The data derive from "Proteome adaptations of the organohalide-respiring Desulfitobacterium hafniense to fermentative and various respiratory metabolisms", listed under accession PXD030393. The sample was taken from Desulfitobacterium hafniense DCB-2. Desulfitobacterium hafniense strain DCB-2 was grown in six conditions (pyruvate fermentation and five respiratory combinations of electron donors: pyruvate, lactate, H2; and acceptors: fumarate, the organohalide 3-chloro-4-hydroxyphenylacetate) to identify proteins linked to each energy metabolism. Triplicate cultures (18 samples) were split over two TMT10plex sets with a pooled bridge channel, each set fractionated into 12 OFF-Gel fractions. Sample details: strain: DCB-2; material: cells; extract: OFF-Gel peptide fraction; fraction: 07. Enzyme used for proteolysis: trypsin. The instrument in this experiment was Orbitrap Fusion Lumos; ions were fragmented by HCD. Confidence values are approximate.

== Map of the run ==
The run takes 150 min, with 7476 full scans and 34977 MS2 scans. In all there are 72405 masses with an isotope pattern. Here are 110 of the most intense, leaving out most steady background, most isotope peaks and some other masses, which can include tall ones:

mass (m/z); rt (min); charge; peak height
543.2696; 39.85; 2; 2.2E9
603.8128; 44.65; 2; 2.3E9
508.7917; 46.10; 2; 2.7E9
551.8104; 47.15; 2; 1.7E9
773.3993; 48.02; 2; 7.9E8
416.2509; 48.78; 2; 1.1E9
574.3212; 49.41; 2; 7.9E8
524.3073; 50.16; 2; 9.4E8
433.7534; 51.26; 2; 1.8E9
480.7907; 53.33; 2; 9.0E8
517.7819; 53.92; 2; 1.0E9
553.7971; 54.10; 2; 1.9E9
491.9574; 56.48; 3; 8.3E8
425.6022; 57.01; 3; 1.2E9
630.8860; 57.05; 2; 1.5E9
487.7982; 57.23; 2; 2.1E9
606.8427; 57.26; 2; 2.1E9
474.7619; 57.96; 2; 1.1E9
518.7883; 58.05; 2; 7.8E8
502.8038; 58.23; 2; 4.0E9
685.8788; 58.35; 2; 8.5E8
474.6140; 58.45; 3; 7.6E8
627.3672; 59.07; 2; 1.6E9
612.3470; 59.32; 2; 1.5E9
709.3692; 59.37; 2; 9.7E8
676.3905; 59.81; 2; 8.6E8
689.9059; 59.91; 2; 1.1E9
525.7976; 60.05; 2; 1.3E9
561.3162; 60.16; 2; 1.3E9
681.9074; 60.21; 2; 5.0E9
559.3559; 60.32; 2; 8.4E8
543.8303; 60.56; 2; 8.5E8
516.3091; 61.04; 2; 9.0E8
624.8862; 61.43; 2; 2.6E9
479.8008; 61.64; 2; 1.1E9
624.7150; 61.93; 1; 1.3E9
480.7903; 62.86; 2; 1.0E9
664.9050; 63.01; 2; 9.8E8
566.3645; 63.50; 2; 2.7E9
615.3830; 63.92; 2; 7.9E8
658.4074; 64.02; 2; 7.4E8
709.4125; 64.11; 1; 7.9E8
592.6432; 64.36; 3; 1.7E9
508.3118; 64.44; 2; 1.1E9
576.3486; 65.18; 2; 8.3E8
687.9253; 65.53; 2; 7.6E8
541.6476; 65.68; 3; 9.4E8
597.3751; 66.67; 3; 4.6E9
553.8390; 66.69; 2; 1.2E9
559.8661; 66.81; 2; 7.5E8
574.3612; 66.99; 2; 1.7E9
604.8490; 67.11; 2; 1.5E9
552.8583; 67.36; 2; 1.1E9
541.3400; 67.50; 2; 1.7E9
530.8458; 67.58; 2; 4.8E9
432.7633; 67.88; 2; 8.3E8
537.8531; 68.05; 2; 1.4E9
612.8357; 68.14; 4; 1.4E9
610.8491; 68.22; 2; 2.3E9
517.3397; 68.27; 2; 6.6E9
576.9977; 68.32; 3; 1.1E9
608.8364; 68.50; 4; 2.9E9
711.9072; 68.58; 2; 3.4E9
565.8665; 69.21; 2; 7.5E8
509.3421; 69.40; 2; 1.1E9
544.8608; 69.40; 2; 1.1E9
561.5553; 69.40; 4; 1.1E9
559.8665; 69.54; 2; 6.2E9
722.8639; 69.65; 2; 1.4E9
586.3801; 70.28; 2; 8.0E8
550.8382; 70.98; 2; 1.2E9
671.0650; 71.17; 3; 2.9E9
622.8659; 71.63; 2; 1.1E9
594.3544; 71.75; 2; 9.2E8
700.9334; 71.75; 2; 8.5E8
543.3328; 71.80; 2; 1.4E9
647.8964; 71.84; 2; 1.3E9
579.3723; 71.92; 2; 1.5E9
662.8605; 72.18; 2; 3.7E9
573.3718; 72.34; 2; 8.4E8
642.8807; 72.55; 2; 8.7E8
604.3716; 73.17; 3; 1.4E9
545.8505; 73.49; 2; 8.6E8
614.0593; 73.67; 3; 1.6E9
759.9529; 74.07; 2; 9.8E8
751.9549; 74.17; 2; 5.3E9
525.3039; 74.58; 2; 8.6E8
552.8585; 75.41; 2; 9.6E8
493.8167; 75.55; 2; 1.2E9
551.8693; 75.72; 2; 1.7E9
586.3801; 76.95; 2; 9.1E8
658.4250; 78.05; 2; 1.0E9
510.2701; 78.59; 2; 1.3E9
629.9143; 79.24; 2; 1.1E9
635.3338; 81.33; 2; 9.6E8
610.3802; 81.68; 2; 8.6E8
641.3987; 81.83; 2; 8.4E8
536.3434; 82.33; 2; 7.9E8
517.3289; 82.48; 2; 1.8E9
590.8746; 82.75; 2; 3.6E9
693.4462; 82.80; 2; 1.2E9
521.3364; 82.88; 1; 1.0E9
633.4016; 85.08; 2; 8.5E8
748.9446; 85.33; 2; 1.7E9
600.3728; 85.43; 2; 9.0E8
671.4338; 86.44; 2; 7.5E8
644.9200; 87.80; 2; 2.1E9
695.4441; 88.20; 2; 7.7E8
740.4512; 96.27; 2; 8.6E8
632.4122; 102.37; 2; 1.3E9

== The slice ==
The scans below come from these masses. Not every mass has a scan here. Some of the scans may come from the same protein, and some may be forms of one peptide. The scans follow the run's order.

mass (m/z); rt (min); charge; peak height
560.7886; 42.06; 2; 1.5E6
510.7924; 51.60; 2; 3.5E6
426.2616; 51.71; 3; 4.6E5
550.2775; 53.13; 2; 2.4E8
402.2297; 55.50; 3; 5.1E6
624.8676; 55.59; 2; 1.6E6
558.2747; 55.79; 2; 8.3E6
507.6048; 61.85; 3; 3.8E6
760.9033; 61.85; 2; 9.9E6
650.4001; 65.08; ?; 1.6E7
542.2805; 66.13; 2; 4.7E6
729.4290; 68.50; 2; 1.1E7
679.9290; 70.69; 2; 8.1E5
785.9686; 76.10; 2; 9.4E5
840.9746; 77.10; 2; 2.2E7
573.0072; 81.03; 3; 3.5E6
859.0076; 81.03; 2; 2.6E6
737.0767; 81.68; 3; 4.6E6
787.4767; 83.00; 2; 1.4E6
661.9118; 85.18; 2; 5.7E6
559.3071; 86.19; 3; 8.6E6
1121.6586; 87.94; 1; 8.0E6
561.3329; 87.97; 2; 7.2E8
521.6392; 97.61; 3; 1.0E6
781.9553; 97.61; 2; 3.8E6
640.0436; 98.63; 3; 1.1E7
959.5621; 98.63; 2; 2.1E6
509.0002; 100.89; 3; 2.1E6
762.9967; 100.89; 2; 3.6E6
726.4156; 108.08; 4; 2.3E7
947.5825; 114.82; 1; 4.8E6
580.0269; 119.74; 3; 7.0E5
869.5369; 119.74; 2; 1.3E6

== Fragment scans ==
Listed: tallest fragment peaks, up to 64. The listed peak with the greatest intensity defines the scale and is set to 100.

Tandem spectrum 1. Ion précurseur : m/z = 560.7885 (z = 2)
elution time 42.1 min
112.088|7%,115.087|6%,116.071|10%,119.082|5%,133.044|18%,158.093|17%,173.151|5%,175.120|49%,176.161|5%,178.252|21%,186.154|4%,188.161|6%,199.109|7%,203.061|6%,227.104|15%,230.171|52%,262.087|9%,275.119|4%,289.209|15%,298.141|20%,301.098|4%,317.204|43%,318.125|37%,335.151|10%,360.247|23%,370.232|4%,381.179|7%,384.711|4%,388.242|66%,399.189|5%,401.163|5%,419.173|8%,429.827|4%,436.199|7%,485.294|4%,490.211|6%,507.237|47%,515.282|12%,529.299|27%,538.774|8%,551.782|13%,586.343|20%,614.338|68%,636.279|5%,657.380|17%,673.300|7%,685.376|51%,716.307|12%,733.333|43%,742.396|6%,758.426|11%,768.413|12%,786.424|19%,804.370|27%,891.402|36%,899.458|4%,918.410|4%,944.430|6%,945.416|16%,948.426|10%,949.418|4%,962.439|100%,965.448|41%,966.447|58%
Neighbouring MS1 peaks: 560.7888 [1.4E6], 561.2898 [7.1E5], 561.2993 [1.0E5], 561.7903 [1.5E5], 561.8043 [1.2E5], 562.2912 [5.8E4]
Matches: {"(tmt)-SAPEATC(cam)R": "99%"}
Protein: Acetate kinase (ackA, B8FRT2)
Marked peaks:
b4: 614.338
b2: 388.242
cleaved tag: 230.171
b5: 685.376
y1: 175.120
y4: 507.237
b1: 317.204
y6: 733.333
y2-NH3: 318.125
y7: 804.370
a2: 360.247
internal APE: 298.141
a4: 586.343
b6: 786.424
C(cam) immonium: 133.044
a5: 657.380
y1-NH3: 158.093
internal PE: 227.104
a1: 289.209
precursor-H2O²⁺: 551.782
b6-H2O: 768.413
y6-NH3: 716.307
a6: 758.426
y2: 335.151
internal TC(cam): 262.087
y3-NH3: 419.173
R-NH3 immonium: 112.088
internal PE-CO: 199.109
y3: 436.199
y4-NH3: 490.211
internal PEAT: 399.189
y5: 636.279
b2-H2O: 370.232
b3: 485.294

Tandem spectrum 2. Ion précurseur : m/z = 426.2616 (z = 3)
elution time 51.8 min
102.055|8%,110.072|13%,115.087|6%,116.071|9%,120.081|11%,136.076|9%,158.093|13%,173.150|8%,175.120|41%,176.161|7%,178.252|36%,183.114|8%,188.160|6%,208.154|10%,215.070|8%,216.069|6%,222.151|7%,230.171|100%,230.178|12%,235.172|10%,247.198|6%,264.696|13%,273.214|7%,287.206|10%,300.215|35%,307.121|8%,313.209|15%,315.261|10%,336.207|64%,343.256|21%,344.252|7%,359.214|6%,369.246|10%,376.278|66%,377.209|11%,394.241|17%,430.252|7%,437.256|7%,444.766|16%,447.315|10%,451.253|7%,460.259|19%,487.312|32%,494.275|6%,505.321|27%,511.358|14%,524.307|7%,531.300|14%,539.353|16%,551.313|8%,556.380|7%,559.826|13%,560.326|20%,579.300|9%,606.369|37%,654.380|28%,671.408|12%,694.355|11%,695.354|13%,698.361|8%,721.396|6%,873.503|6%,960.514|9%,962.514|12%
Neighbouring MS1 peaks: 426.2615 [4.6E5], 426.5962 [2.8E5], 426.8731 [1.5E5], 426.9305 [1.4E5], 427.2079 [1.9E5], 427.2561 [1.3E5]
Matches: {"(tmt)-RGLDTEK(tmt)": "99%"}
Protein: 1,4-dihydroxy-2-naphthoate octaprenyltransferase (menA, B8FT22)
Marked peaks:
cleaved tag: 230.171
y1: 376.278
b4²⁺: 336.207
y3: 606.369
y2-H2O: 487.312
b4-NH3: 654.380
y2: 505.321
b3-NH3: 539.353
b4: 671.408
E immonium: 102.055
b6²⁺: 451.253
b2²⁺: 222.151
b3: 556.380
y4: 721.396

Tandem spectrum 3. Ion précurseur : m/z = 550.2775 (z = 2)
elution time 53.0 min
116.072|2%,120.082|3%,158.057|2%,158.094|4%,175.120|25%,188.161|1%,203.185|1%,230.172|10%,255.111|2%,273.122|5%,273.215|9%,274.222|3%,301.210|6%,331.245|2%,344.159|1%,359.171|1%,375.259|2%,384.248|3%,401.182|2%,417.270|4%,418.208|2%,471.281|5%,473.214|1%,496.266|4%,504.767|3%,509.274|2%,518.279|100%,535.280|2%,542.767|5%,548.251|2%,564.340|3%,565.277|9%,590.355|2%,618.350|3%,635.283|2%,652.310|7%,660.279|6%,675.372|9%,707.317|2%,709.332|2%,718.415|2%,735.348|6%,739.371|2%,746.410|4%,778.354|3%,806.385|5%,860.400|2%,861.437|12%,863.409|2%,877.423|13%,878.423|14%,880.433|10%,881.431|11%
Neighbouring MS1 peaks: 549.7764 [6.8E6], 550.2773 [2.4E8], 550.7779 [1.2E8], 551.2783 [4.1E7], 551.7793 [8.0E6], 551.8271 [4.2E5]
Matches: {"(tmt)-AM(ox)SFGADR": "99%"}
Protein: Electron transfer flavoprotein small subunit (Dhaf_2776, B8FX81)
Marked peaks:
precursor-CH4SO²⁺: 518.279
y1: 175.120
b7-CH4SO: 861.437
cleaved tag: 230.172
b5-CH4SO: 675.372
y5: 565.277
a1: 273.215
y6: 652.310
y7-CH4SO: 735.348
b1: 301.210
y2-NH3: 273.122
b3-CH4SO: 471.281
b6-CH4SO: 746.410
y1-NH3: 158.094
b4-CH4SO: 618.350
F immonium: 120.082
b2-CH4SO: 384.248
b5: 739.371
y4-NH3: 401.182
b3: 535.280
y4: 418.208
y6-NH3: 635.283
y5-NH3: 548.251
y3-NH3: 344.159

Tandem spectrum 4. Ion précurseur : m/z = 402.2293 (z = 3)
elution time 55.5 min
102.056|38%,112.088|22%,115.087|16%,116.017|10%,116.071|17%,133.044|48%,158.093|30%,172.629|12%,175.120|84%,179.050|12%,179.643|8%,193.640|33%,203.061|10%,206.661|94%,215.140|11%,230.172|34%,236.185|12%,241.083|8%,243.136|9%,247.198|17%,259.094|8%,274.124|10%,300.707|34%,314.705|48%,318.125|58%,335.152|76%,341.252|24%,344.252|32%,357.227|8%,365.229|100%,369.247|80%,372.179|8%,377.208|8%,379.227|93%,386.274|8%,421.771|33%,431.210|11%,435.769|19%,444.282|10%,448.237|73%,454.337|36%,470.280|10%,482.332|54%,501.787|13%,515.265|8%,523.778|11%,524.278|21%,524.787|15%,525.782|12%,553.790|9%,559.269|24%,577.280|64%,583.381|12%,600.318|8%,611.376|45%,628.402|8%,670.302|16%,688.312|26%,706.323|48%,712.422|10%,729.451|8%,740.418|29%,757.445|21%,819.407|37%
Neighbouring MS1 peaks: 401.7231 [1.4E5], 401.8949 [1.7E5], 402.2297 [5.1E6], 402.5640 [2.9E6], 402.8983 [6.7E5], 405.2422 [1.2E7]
Matches: {"(tmt)-RIEELC(cam)R": "99%"}
Protein: Transcriptional regulator, XRE family (Dhaf_0506, B8FU24)
Marked peaks:
b4²⁺: 379.227
y1: 175.120
y2: 335.152
y3: 448.237
y4: 577.280
y2-NH3: 318.125
b2-NH3: 482.332
y5: 706.323
C(cam) immonium: 133.044
b3²⁺: 314.705
b3-NH3: 611.376
E immonium: 102.056
y6: 819.407
cleaved tag: 230.172
b1²⁺: 193.640
y1-NH3: 158.093
b4-NH3: 740.418
y5-H2O: 688.312
y4-H2O: 559.269
R-NH3 immonium: 112.088
b4: 757.445
b5²⁺: 435.769
y3-NH3: 431.210
internal IE-CO: 215.140
internal LC(cam): 274.124
internal IE: 243.136
b1: 386.274
a4: 729.451
internal EE: 259.094
internal IEE: 372.179
internal EE-H2O: 241.083
b3: 628.402

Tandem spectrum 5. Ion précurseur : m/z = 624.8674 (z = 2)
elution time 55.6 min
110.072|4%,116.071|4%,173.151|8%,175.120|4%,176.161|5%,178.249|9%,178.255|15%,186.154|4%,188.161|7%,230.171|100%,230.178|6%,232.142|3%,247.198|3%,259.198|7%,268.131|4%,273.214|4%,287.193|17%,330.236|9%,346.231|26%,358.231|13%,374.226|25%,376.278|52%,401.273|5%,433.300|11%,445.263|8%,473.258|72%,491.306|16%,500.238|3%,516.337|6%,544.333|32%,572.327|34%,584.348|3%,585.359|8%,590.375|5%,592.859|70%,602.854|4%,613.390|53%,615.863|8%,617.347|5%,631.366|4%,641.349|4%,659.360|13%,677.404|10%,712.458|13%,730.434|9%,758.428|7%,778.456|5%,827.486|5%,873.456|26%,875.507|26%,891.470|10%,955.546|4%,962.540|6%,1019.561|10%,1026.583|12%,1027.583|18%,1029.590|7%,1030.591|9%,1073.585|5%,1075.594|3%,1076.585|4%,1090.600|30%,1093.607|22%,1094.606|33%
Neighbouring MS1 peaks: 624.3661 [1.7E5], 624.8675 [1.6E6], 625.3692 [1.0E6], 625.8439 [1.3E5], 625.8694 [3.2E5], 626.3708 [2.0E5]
Matches: {"(tmt)-GSPTSVN(deam)K(tmt)": "99%"}
Protein: Electron transfer flavoprotein small subunit (Dhaf_2776, B8FX81)
Marked peaks:
cleaved tag: 230.171
y7-NH3²⁺: 473.258
y1: 376.278
b4: 572.327
a4: 544.333
a2: 346.231
b7: 873.456
y6: 875.507
b2: 374.226
b1: 287.193
y2: 491.306
b5: 659.360
y4: 677.404
a6: 730.434
precursor-H2O²⁺: 615.863
b6: 758.428
a1: 259.198
y7: 962.540
y3: 590.375
y5: 778.456
a5: 631.366
b5-H2O: 641.349
internal PTSVN(deam): 500.238

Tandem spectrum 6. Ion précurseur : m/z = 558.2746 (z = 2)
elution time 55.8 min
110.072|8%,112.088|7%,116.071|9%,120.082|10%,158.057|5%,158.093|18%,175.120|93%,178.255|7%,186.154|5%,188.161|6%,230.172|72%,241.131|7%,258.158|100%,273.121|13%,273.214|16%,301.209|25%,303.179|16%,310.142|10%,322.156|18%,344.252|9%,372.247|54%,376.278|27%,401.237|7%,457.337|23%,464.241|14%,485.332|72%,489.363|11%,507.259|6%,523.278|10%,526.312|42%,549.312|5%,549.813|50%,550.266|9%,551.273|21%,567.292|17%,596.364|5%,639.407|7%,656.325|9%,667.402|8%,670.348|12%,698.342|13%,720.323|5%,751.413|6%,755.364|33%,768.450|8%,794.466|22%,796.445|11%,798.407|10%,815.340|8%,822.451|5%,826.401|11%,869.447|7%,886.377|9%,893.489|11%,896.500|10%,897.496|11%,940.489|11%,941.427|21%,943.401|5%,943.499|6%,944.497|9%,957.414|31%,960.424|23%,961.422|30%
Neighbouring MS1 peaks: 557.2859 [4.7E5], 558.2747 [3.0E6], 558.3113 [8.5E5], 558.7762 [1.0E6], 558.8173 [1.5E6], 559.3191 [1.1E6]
Against scan 3, the neutral mass is about 15.99 Da heavier. Shared peaks include scan 3's b1 and y1. Shifted by that mass: scan 3's b3 to 551.273, b5 to 755.364.
Matches: {"(tmt)-AM(diox)SFGADR": "90%"}
Protein: Electron transfer flavoprotein small subunit (Dhaf_2776, B8FX81)
Marked peaks:
y1: 175.120
cleaved tag: 230.172
b5: 755.364
b1: 301.209
b7: 941.427
b3: 551.273
y1-NH3: 158.093
a1: 273.214
b2: 464.241
y2-NH3: 273.121
b4: 698.342
a4: 670.348
b6: 826.401
F immonium: 120.082
a3: 523.278
a6: 798.407
y7: 815.340
R-NH3 immonium: 112.088

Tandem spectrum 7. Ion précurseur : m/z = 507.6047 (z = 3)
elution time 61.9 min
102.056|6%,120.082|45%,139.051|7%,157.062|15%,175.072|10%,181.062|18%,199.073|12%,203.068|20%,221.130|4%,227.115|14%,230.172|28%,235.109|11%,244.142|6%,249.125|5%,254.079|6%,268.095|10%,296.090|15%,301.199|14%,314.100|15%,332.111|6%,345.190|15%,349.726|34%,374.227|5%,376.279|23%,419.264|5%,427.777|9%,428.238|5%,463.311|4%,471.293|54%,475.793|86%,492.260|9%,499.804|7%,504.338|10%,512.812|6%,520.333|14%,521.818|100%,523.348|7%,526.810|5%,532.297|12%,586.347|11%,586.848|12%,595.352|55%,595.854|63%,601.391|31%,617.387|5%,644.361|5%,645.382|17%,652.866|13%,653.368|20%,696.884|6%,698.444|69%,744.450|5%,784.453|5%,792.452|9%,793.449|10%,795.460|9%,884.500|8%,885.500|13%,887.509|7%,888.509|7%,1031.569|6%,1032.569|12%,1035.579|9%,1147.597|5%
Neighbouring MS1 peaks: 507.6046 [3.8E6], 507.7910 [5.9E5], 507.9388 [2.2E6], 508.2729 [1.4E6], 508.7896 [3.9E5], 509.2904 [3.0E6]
Matches: {"(ac)-SSDFTSRPPQK(tmt)": "99%"}
Protein: 1,4-dihydroxy-2-naphthoate octaprenyltransferase (menA, B8FT22)
Marked peaks:
y7²⁺: 521.818
y4: 698.444
y8²⁺ isotope: 595.854
y8²⁺: 595.352
y6²⁺: 471.293
F immonium: 120.082
y4²⁺: 349.726
y3: 601.391
cleaved tag: 230.172
y1: 376.279
internal SD: 203.068
y9²⁺ isotope: 653.368
internal TSR: 345.190
b3-H2O: 314.100
y3²⁺: 301.199
y9²⁺: 652.866
b2-H2O: 199.073
y8-H2O²⁺ isotope: 586.848
y8-H2O²⁺: 586.347
internal SD-CO: 175.072
y2: 504.338
internal FTSR: 492.260
y5²⁺: 427.777
internal SR: 244.142
b3: 332.111
a1: 102.056
y7-H2O²⁺: 512.812
y5-NH3²⁺: 419.264
internal FT: 249.125
internal FT-CO: 221.130

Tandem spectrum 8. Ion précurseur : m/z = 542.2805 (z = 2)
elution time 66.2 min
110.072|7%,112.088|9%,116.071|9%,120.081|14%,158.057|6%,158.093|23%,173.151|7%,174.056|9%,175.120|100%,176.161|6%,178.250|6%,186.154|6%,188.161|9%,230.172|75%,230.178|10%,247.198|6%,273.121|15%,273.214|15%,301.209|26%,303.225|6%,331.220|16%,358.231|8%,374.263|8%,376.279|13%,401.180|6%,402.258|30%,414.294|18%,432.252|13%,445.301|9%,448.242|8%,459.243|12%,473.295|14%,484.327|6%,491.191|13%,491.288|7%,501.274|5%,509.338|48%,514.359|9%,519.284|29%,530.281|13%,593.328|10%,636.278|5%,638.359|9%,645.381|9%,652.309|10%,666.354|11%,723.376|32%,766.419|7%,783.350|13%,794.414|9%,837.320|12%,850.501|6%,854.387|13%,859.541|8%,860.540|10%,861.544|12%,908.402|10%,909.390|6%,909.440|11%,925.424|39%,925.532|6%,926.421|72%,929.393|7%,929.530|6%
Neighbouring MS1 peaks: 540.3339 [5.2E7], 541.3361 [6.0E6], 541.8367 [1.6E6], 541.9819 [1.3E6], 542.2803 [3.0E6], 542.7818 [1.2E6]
Compared with scan 3, this peptide measures about 15.99 Da lighter. Shared peaks include that scan's b1, y1 and y6. Moved by the same mass: that scan's b3 to 519.284, b5 to 723.376.
Matches: {"(tmt)-AMSFGADR": "99%"}
Protein: Electron transfer flavoprotein small subunit (Dhaf_2776, B8FX81)
Marked peaks:
y1: 175.120
cleaved tag: 230.172
b5: 723.376
b3: 519.284
b1: 301.209
y1-NH3: 158.093
y2-NH3: 273.121
a1: 273.214
F immonium: 120.081
y7: 783.350
b2: 432.252
b4: 666.354
b7: 909.440
y6: 652.309
R-NH3 immonium: 112.088
a4: 638.359
b6: 794.414
a3: 491.288
a6: 766.419
y4-NH3: 401.180
b3-H2O: 501.274

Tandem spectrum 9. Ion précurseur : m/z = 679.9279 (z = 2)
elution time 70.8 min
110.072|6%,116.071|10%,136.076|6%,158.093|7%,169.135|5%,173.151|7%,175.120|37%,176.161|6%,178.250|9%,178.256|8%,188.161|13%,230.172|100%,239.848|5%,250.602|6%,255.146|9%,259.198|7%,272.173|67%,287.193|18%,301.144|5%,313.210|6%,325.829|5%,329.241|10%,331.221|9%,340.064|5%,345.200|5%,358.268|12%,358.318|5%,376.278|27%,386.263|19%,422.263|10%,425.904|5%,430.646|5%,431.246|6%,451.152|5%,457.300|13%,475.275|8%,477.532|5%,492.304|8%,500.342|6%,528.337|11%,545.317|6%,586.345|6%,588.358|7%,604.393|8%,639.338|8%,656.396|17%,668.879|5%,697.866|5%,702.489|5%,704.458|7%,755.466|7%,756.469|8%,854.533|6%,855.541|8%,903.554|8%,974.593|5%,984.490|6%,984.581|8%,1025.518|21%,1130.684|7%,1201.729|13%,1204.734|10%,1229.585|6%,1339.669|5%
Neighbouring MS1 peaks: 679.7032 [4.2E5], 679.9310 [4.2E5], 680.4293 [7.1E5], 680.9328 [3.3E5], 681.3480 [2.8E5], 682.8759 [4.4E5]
Matches: {"(tmt)-GVAAQVVEK(tmt)": "99%"}
Protein: Electron transfer flavoprotein small subunit (Dhaf_2776, B8FX81)
Marked peaks:
cleaved tag: 230.172
y1: 376.278
b2: 386.263
b1: 287.193
b5: 656.396
b3: 457.300
a2: 358.268
b4: 528.337
y3: 604.393
a1: 259.198
b6: 755.466
a4: 500.342
b7: 854.533

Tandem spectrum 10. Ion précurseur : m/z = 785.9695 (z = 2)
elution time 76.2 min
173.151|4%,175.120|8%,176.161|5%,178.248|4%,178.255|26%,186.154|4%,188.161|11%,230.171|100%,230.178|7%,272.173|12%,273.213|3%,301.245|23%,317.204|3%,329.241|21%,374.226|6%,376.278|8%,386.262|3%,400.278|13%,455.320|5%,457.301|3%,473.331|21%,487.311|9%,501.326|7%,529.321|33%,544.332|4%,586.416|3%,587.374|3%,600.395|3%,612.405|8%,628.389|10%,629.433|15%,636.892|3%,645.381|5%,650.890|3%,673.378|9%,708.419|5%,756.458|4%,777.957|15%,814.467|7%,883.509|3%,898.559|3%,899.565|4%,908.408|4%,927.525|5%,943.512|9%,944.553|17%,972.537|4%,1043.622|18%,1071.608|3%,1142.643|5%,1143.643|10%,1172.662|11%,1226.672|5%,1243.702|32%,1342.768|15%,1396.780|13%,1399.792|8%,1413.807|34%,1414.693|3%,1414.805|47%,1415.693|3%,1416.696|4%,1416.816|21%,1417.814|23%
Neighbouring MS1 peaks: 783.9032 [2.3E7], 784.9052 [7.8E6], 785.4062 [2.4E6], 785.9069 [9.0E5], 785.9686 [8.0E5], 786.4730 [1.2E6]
Matches: {"(tmt)-SGLGEPLTNPK(tmt)": "90%"}
Protein: Radical SAM domain protein (Dhaf_4175, B8FTU1)
Marked peaks:
cleaved tag: 230.171
y2: 473.331
b5: 673.378
b3: 487.311
y1: 376.278
b2: 374.226
a5: 645.381
y2-H2O: 455.320
y6 isotope: 899.565
b4: 544.332
b1: 317.204
b7: 883.509
y6: 898.559
y3: 587.374

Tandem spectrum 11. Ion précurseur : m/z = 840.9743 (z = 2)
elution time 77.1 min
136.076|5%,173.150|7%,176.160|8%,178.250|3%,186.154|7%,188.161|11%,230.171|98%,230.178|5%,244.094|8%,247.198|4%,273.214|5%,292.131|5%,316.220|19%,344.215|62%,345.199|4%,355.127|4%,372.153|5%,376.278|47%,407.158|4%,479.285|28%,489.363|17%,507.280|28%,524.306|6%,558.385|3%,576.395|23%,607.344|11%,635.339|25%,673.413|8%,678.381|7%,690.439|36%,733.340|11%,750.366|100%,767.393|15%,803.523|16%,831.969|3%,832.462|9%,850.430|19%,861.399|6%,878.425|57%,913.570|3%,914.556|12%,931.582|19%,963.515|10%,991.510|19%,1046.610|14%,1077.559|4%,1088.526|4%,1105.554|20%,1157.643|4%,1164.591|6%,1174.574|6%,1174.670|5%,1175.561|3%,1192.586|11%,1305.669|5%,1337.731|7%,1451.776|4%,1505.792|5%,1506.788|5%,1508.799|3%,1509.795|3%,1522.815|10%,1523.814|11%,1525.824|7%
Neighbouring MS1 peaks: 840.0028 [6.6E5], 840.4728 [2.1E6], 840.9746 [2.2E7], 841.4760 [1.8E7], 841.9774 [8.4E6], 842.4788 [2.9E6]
Matches: {"(tmt)-NYQDQINSLK(tmt)": "99%"}
Protein: Tetratricopeptide TPR_2 repeat protein (Dhaf_4917, B8G0H5)
Marked peaks:
b4: 750.366
cleaved tag: 230.171
b1: 344.215
b5: 878.425
y1: 376.278
y4: 690.439
b2: 507.280
a2: 479.285
b3: 635.339
y3: 576.395
b7: 1105.554
y6: 931.582
a1: 316.220
a5: 850.430
b6: 991.510
y2: 489.363
y5: 803.523
y7: 1046.610
y6-NH3: 914.556
a3: 607.344
b4-NH3: 733.340
b8: 1192.586
a6: 963.515
precursor-NH3²⁺: 832.462
internal QD: 244.094
y4-NH3: 673.413
y9: 1337.731
b8-H2O: 1174.574
a8: 1164.591
b5-NH3: 861.399
y8: 1174.670
Y immonium: 136.076
internal YQ: 292.131
b9: 1305.669
internal QDQ: 372.153
b7-NH3: 1088.526
a7: 1077.559
internal YQD: 407.158
y8-NH3: 1157.643
y6-H2O: 913.570
precursor-H2O²⁺: 831.969
y3-H2O: 558.385
b8-NH3: 1175.561

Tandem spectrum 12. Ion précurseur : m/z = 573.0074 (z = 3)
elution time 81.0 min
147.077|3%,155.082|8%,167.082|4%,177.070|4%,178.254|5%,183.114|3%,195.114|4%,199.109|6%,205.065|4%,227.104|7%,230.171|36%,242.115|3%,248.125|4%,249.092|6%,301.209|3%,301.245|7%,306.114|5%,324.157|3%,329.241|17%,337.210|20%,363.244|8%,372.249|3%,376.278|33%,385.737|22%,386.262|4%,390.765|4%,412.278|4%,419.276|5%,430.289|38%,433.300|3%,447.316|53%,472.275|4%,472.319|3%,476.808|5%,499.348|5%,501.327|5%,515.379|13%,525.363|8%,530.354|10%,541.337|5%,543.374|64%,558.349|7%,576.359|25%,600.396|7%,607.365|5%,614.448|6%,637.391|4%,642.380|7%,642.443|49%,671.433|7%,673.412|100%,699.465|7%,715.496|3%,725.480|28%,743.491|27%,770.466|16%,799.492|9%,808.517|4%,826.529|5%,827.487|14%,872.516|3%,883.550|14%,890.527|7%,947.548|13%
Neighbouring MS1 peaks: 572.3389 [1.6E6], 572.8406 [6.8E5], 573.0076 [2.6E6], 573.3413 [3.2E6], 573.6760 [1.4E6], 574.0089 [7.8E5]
Matches: {"(tmt)-VTIVTM(ox)GPPQ(deam)AK(tmt)": "99%"}
Protein: Electron transfer flavoprotein small subunit (Dhaf_2776, B8FX81)
Marked peaks:
y4: 673.412
b3: 543.374
y2: 447.316
b4: 642.443
b2: 430.289
cleaved tag: 230.171
y1: 376.278
b5-H2O: 725.480
b5: 743.491
y3: 576.359
y5²⁺: 385.737
y4²⁺: 337.210
b1: 329.241
y5: 770.466
b7-CH4SO: 883.550
y6: 827.487
a3: 515.379
b7: 947.548
internal GP: 155.082
b3-H2O: 525.363
a1: 301.245
y3-H2O: 558.349
internal PQ(deam): 227.104
b6: 890.527
a4: 614.448
internal PQ(deam)-CO: 199.109
internal TM(ox): 249.092
b6-CH4SO: 826.529
internal TM(ox)G: 306.114
internal PP: 195.114
internal M(ox)G: 205.065
b2-H2O: 412.278
internal M(ox)G-CO: 177.070
internal PPQ(deam): 324.157
b6-H2O: 872.516
a5: 715.496

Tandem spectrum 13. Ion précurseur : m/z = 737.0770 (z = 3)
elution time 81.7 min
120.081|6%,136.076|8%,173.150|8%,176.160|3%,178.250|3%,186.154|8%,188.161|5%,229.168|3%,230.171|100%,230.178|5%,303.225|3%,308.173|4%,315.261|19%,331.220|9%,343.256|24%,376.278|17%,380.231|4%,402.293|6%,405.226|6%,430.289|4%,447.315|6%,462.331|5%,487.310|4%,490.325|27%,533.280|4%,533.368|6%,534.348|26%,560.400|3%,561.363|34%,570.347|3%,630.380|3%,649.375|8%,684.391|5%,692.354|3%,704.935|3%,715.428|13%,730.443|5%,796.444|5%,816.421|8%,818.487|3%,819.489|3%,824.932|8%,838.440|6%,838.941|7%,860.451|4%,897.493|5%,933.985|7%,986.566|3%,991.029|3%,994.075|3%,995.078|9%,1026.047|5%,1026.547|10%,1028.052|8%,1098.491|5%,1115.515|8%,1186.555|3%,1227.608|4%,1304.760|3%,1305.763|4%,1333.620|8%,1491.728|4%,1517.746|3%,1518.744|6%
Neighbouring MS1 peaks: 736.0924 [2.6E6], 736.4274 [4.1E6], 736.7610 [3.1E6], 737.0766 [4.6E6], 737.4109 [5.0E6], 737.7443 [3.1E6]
Matches: {"(tmt)-IFAPPARSGGETFDGTK(tmt)": "99%"}
Protein: Electron transfer flavoprotein small subunit (Dhaf_2776, B8FX81)
Marked peaks:
cleaved tag: 230.171
b3: 561.363
b2: 490.325
y3: 534.348
b1: 343.256
a1: 315.261
y1: 376.278
y14-NH3²⁺: 816.421
y4: 649.375
y14²⁺: 824.932
b14²⁺ isotope: 838.941
y16²⁺: 933.985
a3: 533.368
F immonium: 120.081
b14²⁺: 838.440
a2: 462.331
y6: 897.493
y5: 796.444
y10: 1227.608
y15²⁺: 860.451
y8-H2O²⁺: 533.280
y11²⁺: 692.354

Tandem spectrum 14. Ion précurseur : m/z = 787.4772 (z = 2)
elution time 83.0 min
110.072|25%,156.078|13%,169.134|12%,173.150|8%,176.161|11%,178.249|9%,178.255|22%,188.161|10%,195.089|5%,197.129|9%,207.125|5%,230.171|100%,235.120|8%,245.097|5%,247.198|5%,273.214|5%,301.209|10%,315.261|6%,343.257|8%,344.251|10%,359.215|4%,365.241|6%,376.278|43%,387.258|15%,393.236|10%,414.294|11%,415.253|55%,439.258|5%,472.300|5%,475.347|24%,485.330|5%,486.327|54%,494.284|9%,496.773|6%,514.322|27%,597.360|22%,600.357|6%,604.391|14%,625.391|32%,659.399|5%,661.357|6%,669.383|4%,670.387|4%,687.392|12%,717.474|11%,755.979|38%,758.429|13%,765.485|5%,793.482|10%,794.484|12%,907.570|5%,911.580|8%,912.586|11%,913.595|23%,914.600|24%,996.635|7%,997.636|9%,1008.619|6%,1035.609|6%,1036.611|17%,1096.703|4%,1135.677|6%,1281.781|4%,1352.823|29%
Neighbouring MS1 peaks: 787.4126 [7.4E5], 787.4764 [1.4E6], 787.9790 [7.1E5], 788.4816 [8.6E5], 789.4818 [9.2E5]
Matches: none found

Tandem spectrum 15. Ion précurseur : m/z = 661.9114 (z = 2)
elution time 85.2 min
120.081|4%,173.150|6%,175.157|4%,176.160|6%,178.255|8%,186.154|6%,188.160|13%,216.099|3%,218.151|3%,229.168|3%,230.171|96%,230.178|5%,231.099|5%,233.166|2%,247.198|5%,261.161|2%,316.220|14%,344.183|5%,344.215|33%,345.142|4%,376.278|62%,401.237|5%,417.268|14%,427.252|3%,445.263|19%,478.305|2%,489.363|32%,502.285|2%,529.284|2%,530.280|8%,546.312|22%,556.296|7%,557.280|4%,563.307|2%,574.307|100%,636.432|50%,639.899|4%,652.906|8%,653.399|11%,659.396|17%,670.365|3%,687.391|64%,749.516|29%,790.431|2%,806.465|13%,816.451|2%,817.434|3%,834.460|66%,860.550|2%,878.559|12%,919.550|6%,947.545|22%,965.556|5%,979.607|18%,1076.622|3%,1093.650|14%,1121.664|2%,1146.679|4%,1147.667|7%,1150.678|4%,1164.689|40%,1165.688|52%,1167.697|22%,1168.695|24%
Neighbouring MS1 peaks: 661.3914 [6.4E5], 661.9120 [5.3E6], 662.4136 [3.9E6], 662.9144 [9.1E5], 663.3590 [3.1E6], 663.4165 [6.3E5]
Matches: {"(tmt)-NTEIFIK(tmt)": "99%"}
Protein: Radical SAM domain protein (Dhaf_4175, B8FTU1)
Marked peaks:
b3: 574.307
cleaved tag: 230.171
b5: 834.460
b4: 687.391
y1: 376.278
y3: 636.432
b1: 344.215
y2: 489.363
y4: 749.516
a3: 546.312
b6: 947.545
b2: 445.263
y6: 979.607
a4: 659.396
a1: 316.220
a2: 417.268
a5: 806.465
y5: 878.559
precursor-NH3²⁺: 653.399
precursor-H2O²⁺: 652.906
b3-H2O: 556.296
a6: 919.550
internal TE: 231.099
internal TEI: 344.183
F immonium: 120.081
b3-NH3: 557.280
b5-NH3: 817.434
b2-H2O: 427.252
b4-NH3: 670.365
internal IF: 261.161
b5-H2O: 816.451
internal IF-CO: 233.166
y5-H2O: 860.550

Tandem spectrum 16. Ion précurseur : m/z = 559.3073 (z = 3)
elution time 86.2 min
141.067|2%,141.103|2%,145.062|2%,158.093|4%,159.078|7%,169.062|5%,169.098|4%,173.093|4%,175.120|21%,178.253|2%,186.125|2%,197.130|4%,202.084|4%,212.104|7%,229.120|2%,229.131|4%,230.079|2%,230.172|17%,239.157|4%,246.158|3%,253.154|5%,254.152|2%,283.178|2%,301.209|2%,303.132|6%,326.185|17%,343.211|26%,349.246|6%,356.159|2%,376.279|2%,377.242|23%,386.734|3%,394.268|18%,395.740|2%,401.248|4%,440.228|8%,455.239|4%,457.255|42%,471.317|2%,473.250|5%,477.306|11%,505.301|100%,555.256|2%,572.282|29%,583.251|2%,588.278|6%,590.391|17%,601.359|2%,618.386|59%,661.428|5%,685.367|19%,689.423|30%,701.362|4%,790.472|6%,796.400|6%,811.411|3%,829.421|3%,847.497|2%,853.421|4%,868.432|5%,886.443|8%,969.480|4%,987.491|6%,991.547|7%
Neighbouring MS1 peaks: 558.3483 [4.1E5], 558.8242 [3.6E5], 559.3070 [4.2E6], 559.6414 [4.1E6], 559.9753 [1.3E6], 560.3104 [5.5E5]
Matches: no peptide assigned

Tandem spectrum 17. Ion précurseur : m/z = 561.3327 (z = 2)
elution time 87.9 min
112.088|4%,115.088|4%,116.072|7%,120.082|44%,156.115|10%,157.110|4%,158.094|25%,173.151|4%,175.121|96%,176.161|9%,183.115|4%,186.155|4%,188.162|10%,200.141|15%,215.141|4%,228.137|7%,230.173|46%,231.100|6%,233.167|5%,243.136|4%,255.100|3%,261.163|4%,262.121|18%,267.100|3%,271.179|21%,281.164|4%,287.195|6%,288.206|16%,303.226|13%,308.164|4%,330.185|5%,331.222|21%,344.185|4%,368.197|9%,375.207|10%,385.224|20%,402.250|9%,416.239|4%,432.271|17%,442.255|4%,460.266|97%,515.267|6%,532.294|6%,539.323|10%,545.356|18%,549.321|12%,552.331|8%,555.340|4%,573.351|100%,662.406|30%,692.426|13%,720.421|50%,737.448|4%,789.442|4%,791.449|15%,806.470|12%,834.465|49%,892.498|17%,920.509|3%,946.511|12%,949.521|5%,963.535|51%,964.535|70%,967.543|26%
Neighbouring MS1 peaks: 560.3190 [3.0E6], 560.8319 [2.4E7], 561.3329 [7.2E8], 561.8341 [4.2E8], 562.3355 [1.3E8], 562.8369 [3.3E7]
Matches: {"(tmt)-TELFNLR": "99%"}
Protein: Large ribosomal subunit protein uL29 (rpmC, B8G1X4)
Marked peaks:
b3: 573.351
b2: 460.266
y1: 175.121
b4: 720.421
b5: 834.465
cleaved tag: 230.173
F immonium: 120.082
y5: 662.406
y1-NH3: 158.094
y2-NH3: 271.179
b1: 331.222
y3-NH3: 385.224
a3: 545.356
internal FN: 262.121
a2: 432.271
y2: 288.206
internal NL-CO: 200.141
y6: 791.449
a4: 692.426
a1: 303.226
y4: 549.321
a5: 806.470
internal LFN: 375.207
y3: 402.250
precursor-H2O²⁺: 552.331
internal NL: 228.137
y4-NH3: 532.294
internal LF-CO: 233.167
internal EL-CO: 215.141
internal EL: 243.136
b2-H2O: 442.255
R-NH3 immonium: 112.088
b3-H2O: 555.340
internal LF: 261.163
y1-H2O: 157.110

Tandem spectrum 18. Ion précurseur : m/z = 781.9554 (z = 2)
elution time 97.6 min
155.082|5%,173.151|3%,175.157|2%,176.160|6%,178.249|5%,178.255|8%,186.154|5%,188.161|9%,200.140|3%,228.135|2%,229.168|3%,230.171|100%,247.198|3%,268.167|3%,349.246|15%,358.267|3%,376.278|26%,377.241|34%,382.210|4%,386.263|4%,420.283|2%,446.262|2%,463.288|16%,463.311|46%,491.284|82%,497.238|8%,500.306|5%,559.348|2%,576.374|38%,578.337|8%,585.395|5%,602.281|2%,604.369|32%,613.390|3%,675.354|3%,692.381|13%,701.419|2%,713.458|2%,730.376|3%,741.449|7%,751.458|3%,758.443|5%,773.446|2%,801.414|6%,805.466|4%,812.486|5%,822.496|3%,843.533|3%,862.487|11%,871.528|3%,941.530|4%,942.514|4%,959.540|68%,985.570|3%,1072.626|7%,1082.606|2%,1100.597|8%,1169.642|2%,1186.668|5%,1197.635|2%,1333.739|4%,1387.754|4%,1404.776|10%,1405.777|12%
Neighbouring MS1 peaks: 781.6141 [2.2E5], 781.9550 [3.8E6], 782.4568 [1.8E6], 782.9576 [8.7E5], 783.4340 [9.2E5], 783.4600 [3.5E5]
Matches: {"(tmt)-FNLPGLNDSK(tmt)": "99%"}
Protein: Ribonuclease HII (rnhB, B8FRK8)
Marked peaks:
cleaved tag: 230.171
b2: 491.284
y7: 959.540
y2: 463.311
a3: 576.374
b1: 377.241
b3: 604.369
y1: 376.278
a2: 463.288
a1: 349.246
y4: 692.381
y6: 862.487
b8: 1100.597
y3: 578.337
internal PGLND: 497.238
y8: 1072.626
internal PG: 155.082
b5: 758.443
y9: 1186.668
y5: 805.466
y7-H2O: 941.530
y7-NH3: 942.514
internal NLPG: 382.210
b6: 871.528
a6: 843.533
internal LPG: 268.167
y4-NH3: 675.354
b7: 985.570
y1-H2O: 358.267
internal NL-CO: 200.140
internal NL: 228.135
precursor-NH3²⁺: 773.446
b4: 701.419
y9-NH3: 1169.642

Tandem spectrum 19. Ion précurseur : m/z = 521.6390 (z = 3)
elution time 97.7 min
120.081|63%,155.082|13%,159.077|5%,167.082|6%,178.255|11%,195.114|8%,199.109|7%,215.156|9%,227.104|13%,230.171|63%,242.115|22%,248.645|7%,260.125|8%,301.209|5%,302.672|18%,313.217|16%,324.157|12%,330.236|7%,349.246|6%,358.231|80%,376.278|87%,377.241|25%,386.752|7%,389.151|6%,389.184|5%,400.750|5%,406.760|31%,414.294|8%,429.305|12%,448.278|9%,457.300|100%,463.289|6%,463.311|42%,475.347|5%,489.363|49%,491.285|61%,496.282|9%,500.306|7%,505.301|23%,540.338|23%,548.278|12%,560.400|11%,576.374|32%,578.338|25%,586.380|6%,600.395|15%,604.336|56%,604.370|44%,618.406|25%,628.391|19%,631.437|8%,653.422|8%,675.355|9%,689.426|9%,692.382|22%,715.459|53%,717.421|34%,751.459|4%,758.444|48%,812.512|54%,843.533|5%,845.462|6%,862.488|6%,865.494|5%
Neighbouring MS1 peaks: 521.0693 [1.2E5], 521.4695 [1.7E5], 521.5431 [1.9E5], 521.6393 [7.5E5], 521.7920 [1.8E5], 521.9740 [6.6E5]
The same neutral mass as scan 18, in a different charge state and at about the same time. Recurring here: that scan's b2, b3, b5, y1, y2, y3, y4 and y6.
Matches: {"(tmt)-FNLPGLNDSK(tmt)": "99%"}
Protein: Ribonuclease HII (rnhB, B8FRK8)
Marked peaks:
y1: 376.278
F immonium: 120.081
cleaved tag: 230.171
b2: 491.285
b5: 758.444
b3: 604.370
y2: 463.311
a3: 576.374
b1: 377.241
y3: 578.338
y4: 692.382
y4-NH3: 675.355
a1: 349.246
a2: 463.289
y6: 862.488
y6-NH3: 845.462

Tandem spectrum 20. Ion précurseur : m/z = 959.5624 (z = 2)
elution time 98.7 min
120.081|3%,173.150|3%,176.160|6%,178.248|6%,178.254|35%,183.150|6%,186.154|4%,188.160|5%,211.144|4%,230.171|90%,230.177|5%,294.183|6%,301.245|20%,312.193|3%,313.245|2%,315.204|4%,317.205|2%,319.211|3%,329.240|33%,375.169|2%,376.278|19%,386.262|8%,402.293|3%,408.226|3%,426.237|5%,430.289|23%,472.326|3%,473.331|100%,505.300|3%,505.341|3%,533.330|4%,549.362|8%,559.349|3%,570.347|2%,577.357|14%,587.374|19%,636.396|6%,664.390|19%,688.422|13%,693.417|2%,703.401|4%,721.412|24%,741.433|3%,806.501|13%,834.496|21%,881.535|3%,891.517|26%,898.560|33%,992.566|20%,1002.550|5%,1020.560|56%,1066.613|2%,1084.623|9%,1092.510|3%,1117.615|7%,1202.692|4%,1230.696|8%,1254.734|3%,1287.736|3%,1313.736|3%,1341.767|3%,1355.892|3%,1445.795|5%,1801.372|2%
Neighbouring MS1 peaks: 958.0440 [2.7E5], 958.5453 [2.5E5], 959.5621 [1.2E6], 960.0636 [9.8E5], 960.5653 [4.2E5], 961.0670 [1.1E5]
Compared with scan 10, the neutral mass is about 347.19 Da heavier. Recurring here: scan 10's y1, y2, y3 and y6. Moved by the same mass: scan 10's b1 to 664.390 (b4 here), b2 to 721.412 (b5 here), b3 to 834.496 (b6 here), b4 to 891.517 (b7 here), b5 to 1020.560 (b8 here).
Matches: {"(tmt)-VTFSGLGEPLTNPK(tmt)": "99%"}
Protein: Radical SAM domain protein (Dhaf_4175, B8FTU1)
Marked peaks:
y2: 473.331
cleaved tag: 230.171
b8: 1020.560
y6: 898.560
b1: 329.240
b7: 891.517
b5: 721.412
b2: 430.289
b6: 834.496
a8: 992.566
a1: 301.245
b4: 664.390
y1: 376.278
y3: 587.374
b3: 577.357
a6: 806.501
y4: 688.422
y8: 1084.623
b10: 1230.696
a3: 549.362
b9: 1117.615
a4: 636.396
internal PL-CO: 183.150
internal PLT-H2O: 294.183
b12: 1445.795
internal PLTN: 426.237
b8-H2O: 1002.550
internal PL: 211.144
b5-H2O: 703.401
y6-NH3: 881.535
internal PLT: 312.193
b11-H2O: 1313.736
y11: 1341.767
y10: 1254.734
y7-H2O²⁺: 505.300
a2: 402.293
b3-H2O: 559.349
F immonium: 120.081
a5: 693.417
y3-NH3: 570.347
y8-H2O: 1066.613

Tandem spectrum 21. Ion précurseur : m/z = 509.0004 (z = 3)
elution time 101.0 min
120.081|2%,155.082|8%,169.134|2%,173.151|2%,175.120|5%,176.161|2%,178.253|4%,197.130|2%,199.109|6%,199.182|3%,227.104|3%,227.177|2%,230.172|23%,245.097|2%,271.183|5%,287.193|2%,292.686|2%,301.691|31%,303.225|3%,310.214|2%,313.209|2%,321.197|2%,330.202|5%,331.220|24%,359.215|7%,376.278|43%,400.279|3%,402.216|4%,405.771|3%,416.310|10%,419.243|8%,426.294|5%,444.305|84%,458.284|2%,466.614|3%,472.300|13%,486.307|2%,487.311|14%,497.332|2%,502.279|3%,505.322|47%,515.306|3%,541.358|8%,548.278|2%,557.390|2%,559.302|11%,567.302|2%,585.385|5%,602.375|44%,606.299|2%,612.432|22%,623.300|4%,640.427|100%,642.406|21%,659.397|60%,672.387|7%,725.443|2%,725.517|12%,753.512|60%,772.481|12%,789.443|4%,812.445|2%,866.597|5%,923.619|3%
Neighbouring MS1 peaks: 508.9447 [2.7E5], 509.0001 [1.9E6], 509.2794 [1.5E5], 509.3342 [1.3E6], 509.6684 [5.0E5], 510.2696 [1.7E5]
Matches: {"(tmt)-TIPVLLGPEK(tmt)": "99%"}
Protein: 1,4-dihydroxy-2-naphthoate octaprenyltransferase (menA, B8FT22)
Marked peaks:
b4: 640.427
b2: 444.305
y4: 659.397
b5: 753.512
y2: 505.322
y3: 602.375
y1: 376.278
y3²⁺: 301.691
b1: 331.220
cleaved tag: 230.172
a4: 612.432
y2-H2O: 487.311
y5: 772.481
a5: 725.517
a2: 416.310
internal GP: 155.082
b3: 541.358
internal PE-CO: 199.109
y4²⁺: 330.202
b2-H2O: 426.294
b6: 866.597
a1: 303.225
internal LL-CO: 199.182
b7: 923.619
internal PE: 227.104
y3-H2O²⁺: 292.686
internal PV: 197.130
internal LL: 227.177
internal PV-CO: 169.134
y4-H2O²⁺: 321.197
internal IPV: 310.214
Likely co-fragmented peptide: (tmt)-ELLGM(ox)LGM(ox)PFR [z=3] - y1 175.120, y3 419.243, b2 472.300, b3 585.385, y5 623.300, b4 642.406, b5 789.443

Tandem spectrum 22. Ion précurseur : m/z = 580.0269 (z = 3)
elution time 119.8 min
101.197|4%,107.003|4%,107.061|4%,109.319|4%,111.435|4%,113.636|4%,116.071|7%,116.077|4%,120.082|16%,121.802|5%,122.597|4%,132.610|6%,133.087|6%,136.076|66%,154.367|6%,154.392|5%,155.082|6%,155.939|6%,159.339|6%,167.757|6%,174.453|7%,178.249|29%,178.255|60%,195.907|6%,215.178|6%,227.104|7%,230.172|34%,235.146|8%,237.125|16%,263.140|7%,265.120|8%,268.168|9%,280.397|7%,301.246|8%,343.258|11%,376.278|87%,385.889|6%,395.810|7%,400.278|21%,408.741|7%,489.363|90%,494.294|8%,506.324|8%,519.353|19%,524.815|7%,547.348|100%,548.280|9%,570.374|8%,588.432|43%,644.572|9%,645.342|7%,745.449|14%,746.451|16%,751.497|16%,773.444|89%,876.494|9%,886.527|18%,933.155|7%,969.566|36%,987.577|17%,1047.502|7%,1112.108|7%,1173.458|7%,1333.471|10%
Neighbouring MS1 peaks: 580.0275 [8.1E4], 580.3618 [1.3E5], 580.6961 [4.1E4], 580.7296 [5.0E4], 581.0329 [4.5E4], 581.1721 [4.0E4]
Matches: {"(tmt)-LGFPQ(deam)LTYVIK(tmt)": "98%"}
Protein: Electron transfer flavoprotein small subunit (Dhaf_2776, B8FX81)
Marked peaks:
b3: 547.348
y2: 489.363
b5: 773.444
y1: 376.278
Y immonium: 136.076
y3: 588.432
b7-H2O: 969.566
cleaved tag: 230.172
b2: 400.278
a3: 519.353
b6: 886.527
b7: 987.577
y4: 751.497
F immonium: 120.082
internal TY-CO: 237.125
a5: 745.449
b1: 343.258
internal YV-CO: 235.146
internal TY: 265.120
internal YV: 263.140
internal PQ(deam): 227.104

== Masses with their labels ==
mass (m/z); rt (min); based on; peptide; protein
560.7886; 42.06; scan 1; (tmt)-SAPEATC(cam)R; ackA
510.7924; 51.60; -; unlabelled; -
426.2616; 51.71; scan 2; (tmt)-RGLDTEK(tmt); menA
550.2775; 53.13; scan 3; (tmt)-AM(ox)SFGADR; Electron transfer flavoprotein small subunit (B8FX81)
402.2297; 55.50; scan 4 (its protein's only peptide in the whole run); (tmt)-RIEELC(cam)R; Transcriptional regulator, XRE family (B8FU24) (rests on one peptide)
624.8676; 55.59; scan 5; (tmt)-GSPTSVN(deam)K(tmt); Electron transfer flavoprotein small subunit (B8FX81)
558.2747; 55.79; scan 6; (tmt)-AM(diox)SFGADR; Electron transfer flavoprotein small subunit (B8FX81)
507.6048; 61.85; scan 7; (ac)-SSDFTSRPPQK(tmt); menA
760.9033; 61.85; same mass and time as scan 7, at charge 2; (ac)-SSDFTSRPPQK(tmt); menA
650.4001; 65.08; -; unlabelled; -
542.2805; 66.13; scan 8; (tmt)-AMSFGADR; Electron transfer flavoprotein small subunit (B8FX81)
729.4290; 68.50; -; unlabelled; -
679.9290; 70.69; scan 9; (tmt)-GVAAQVVEK(tmt); Electron transfer flavoprotein small subunit (B8FX81)
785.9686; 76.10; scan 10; (tmt)-SGLGEPLTNPK(tmt); Radical SAM domain protein (B8FTU1)
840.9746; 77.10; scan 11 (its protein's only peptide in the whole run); (tmt)-NYQDQINSLK(tmt); Tetratricopeptide TPR_2 repeat protein (B8G0H5) (rests on one peptide)
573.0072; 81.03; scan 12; (tmt)-VTIVTM(ox)GPPQ(deam)AK(tmt); Electron transfer flavoprotein small subunit (B8FX81)
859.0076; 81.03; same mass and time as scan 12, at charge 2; (tmt)-VTIVTM(ox)GPPQ(deam)AK(tmt); Electron transfer flavoprotein small subunit (B8FX81)
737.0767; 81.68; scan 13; (tmt)-IFAPPARSGGETFDGTK(tmt); Electron transfer flavoprotein small subunit (B8FX81)
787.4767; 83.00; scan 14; unlabelled; -
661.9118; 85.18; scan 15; (tmt)-NTEIFIK(tmt); Radical SAM domain protein (B8FTU1)
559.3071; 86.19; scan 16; unlabelled; -
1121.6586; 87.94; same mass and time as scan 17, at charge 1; (tmt)-TELFNLR; rpmC
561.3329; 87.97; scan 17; (tmt)-TELFNLR; rpmC
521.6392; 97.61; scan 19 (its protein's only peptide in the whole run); (tmt)-FNLPGLNDSK(tmt); rnhB (rests on one peptide)
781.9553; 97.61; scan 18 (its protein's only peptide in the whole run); (tmt)-FNLPGLNDSK(tmt); rnhB (rests on one peptide)
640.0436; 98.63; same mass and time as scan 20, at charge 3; (tmt)-VTFSGLGEPLTNPK(tmt); Radical SAM domain protein (B8FTU1)
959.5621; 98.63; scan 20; (tmt)-VTFSGLGEPLTNPK(tmt); Radical SAM domain protein (B8FTU1)
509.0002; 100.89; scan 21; (tmt)-TIPVLLGPEK(tmt); menA
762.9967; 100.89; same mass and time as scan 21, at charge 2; (tmt)-TIPVLLGPEK(tmt); menA
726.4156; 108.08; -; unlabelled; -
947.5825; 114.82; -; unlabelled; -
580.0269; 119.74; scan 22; (tmt)-LGFPQ(deam)LTYVIK(tmt); Electron transfer flavoprotein small subunit (B8FX81)
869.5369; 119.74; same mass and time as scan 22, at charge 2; (tmt)-LGFPQ(deam)LTYVIK(tmt); Electron transfer flavoprotein small subunit (B8FX81)

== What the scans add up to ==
- Scans 2, 7 and 21: 3 peptides of 1,4-dihydroxy-2-naphthoate octaprenyltransferase (menA, B8FT22). These scans cover residues 2-12, 77-83 and 215-224 of its 307 residues.
- Scans 3, 5, 6, 8, 9, 12, 13 and 22: 6 peptides of Electron transfer flavoprotein small subunit (Dhaf_2776, B8FX81). These scans cover residues 56-67, 73-80, 139-149, 223-247 and 251-259 of its 277 residues.
- Scans 10, 15 and 20: 3 peptides of Radical SAM domain protein (Dhaf_4175, B8FTU1). These scans cover residues 88-101 and 181-187 of its 342 residues.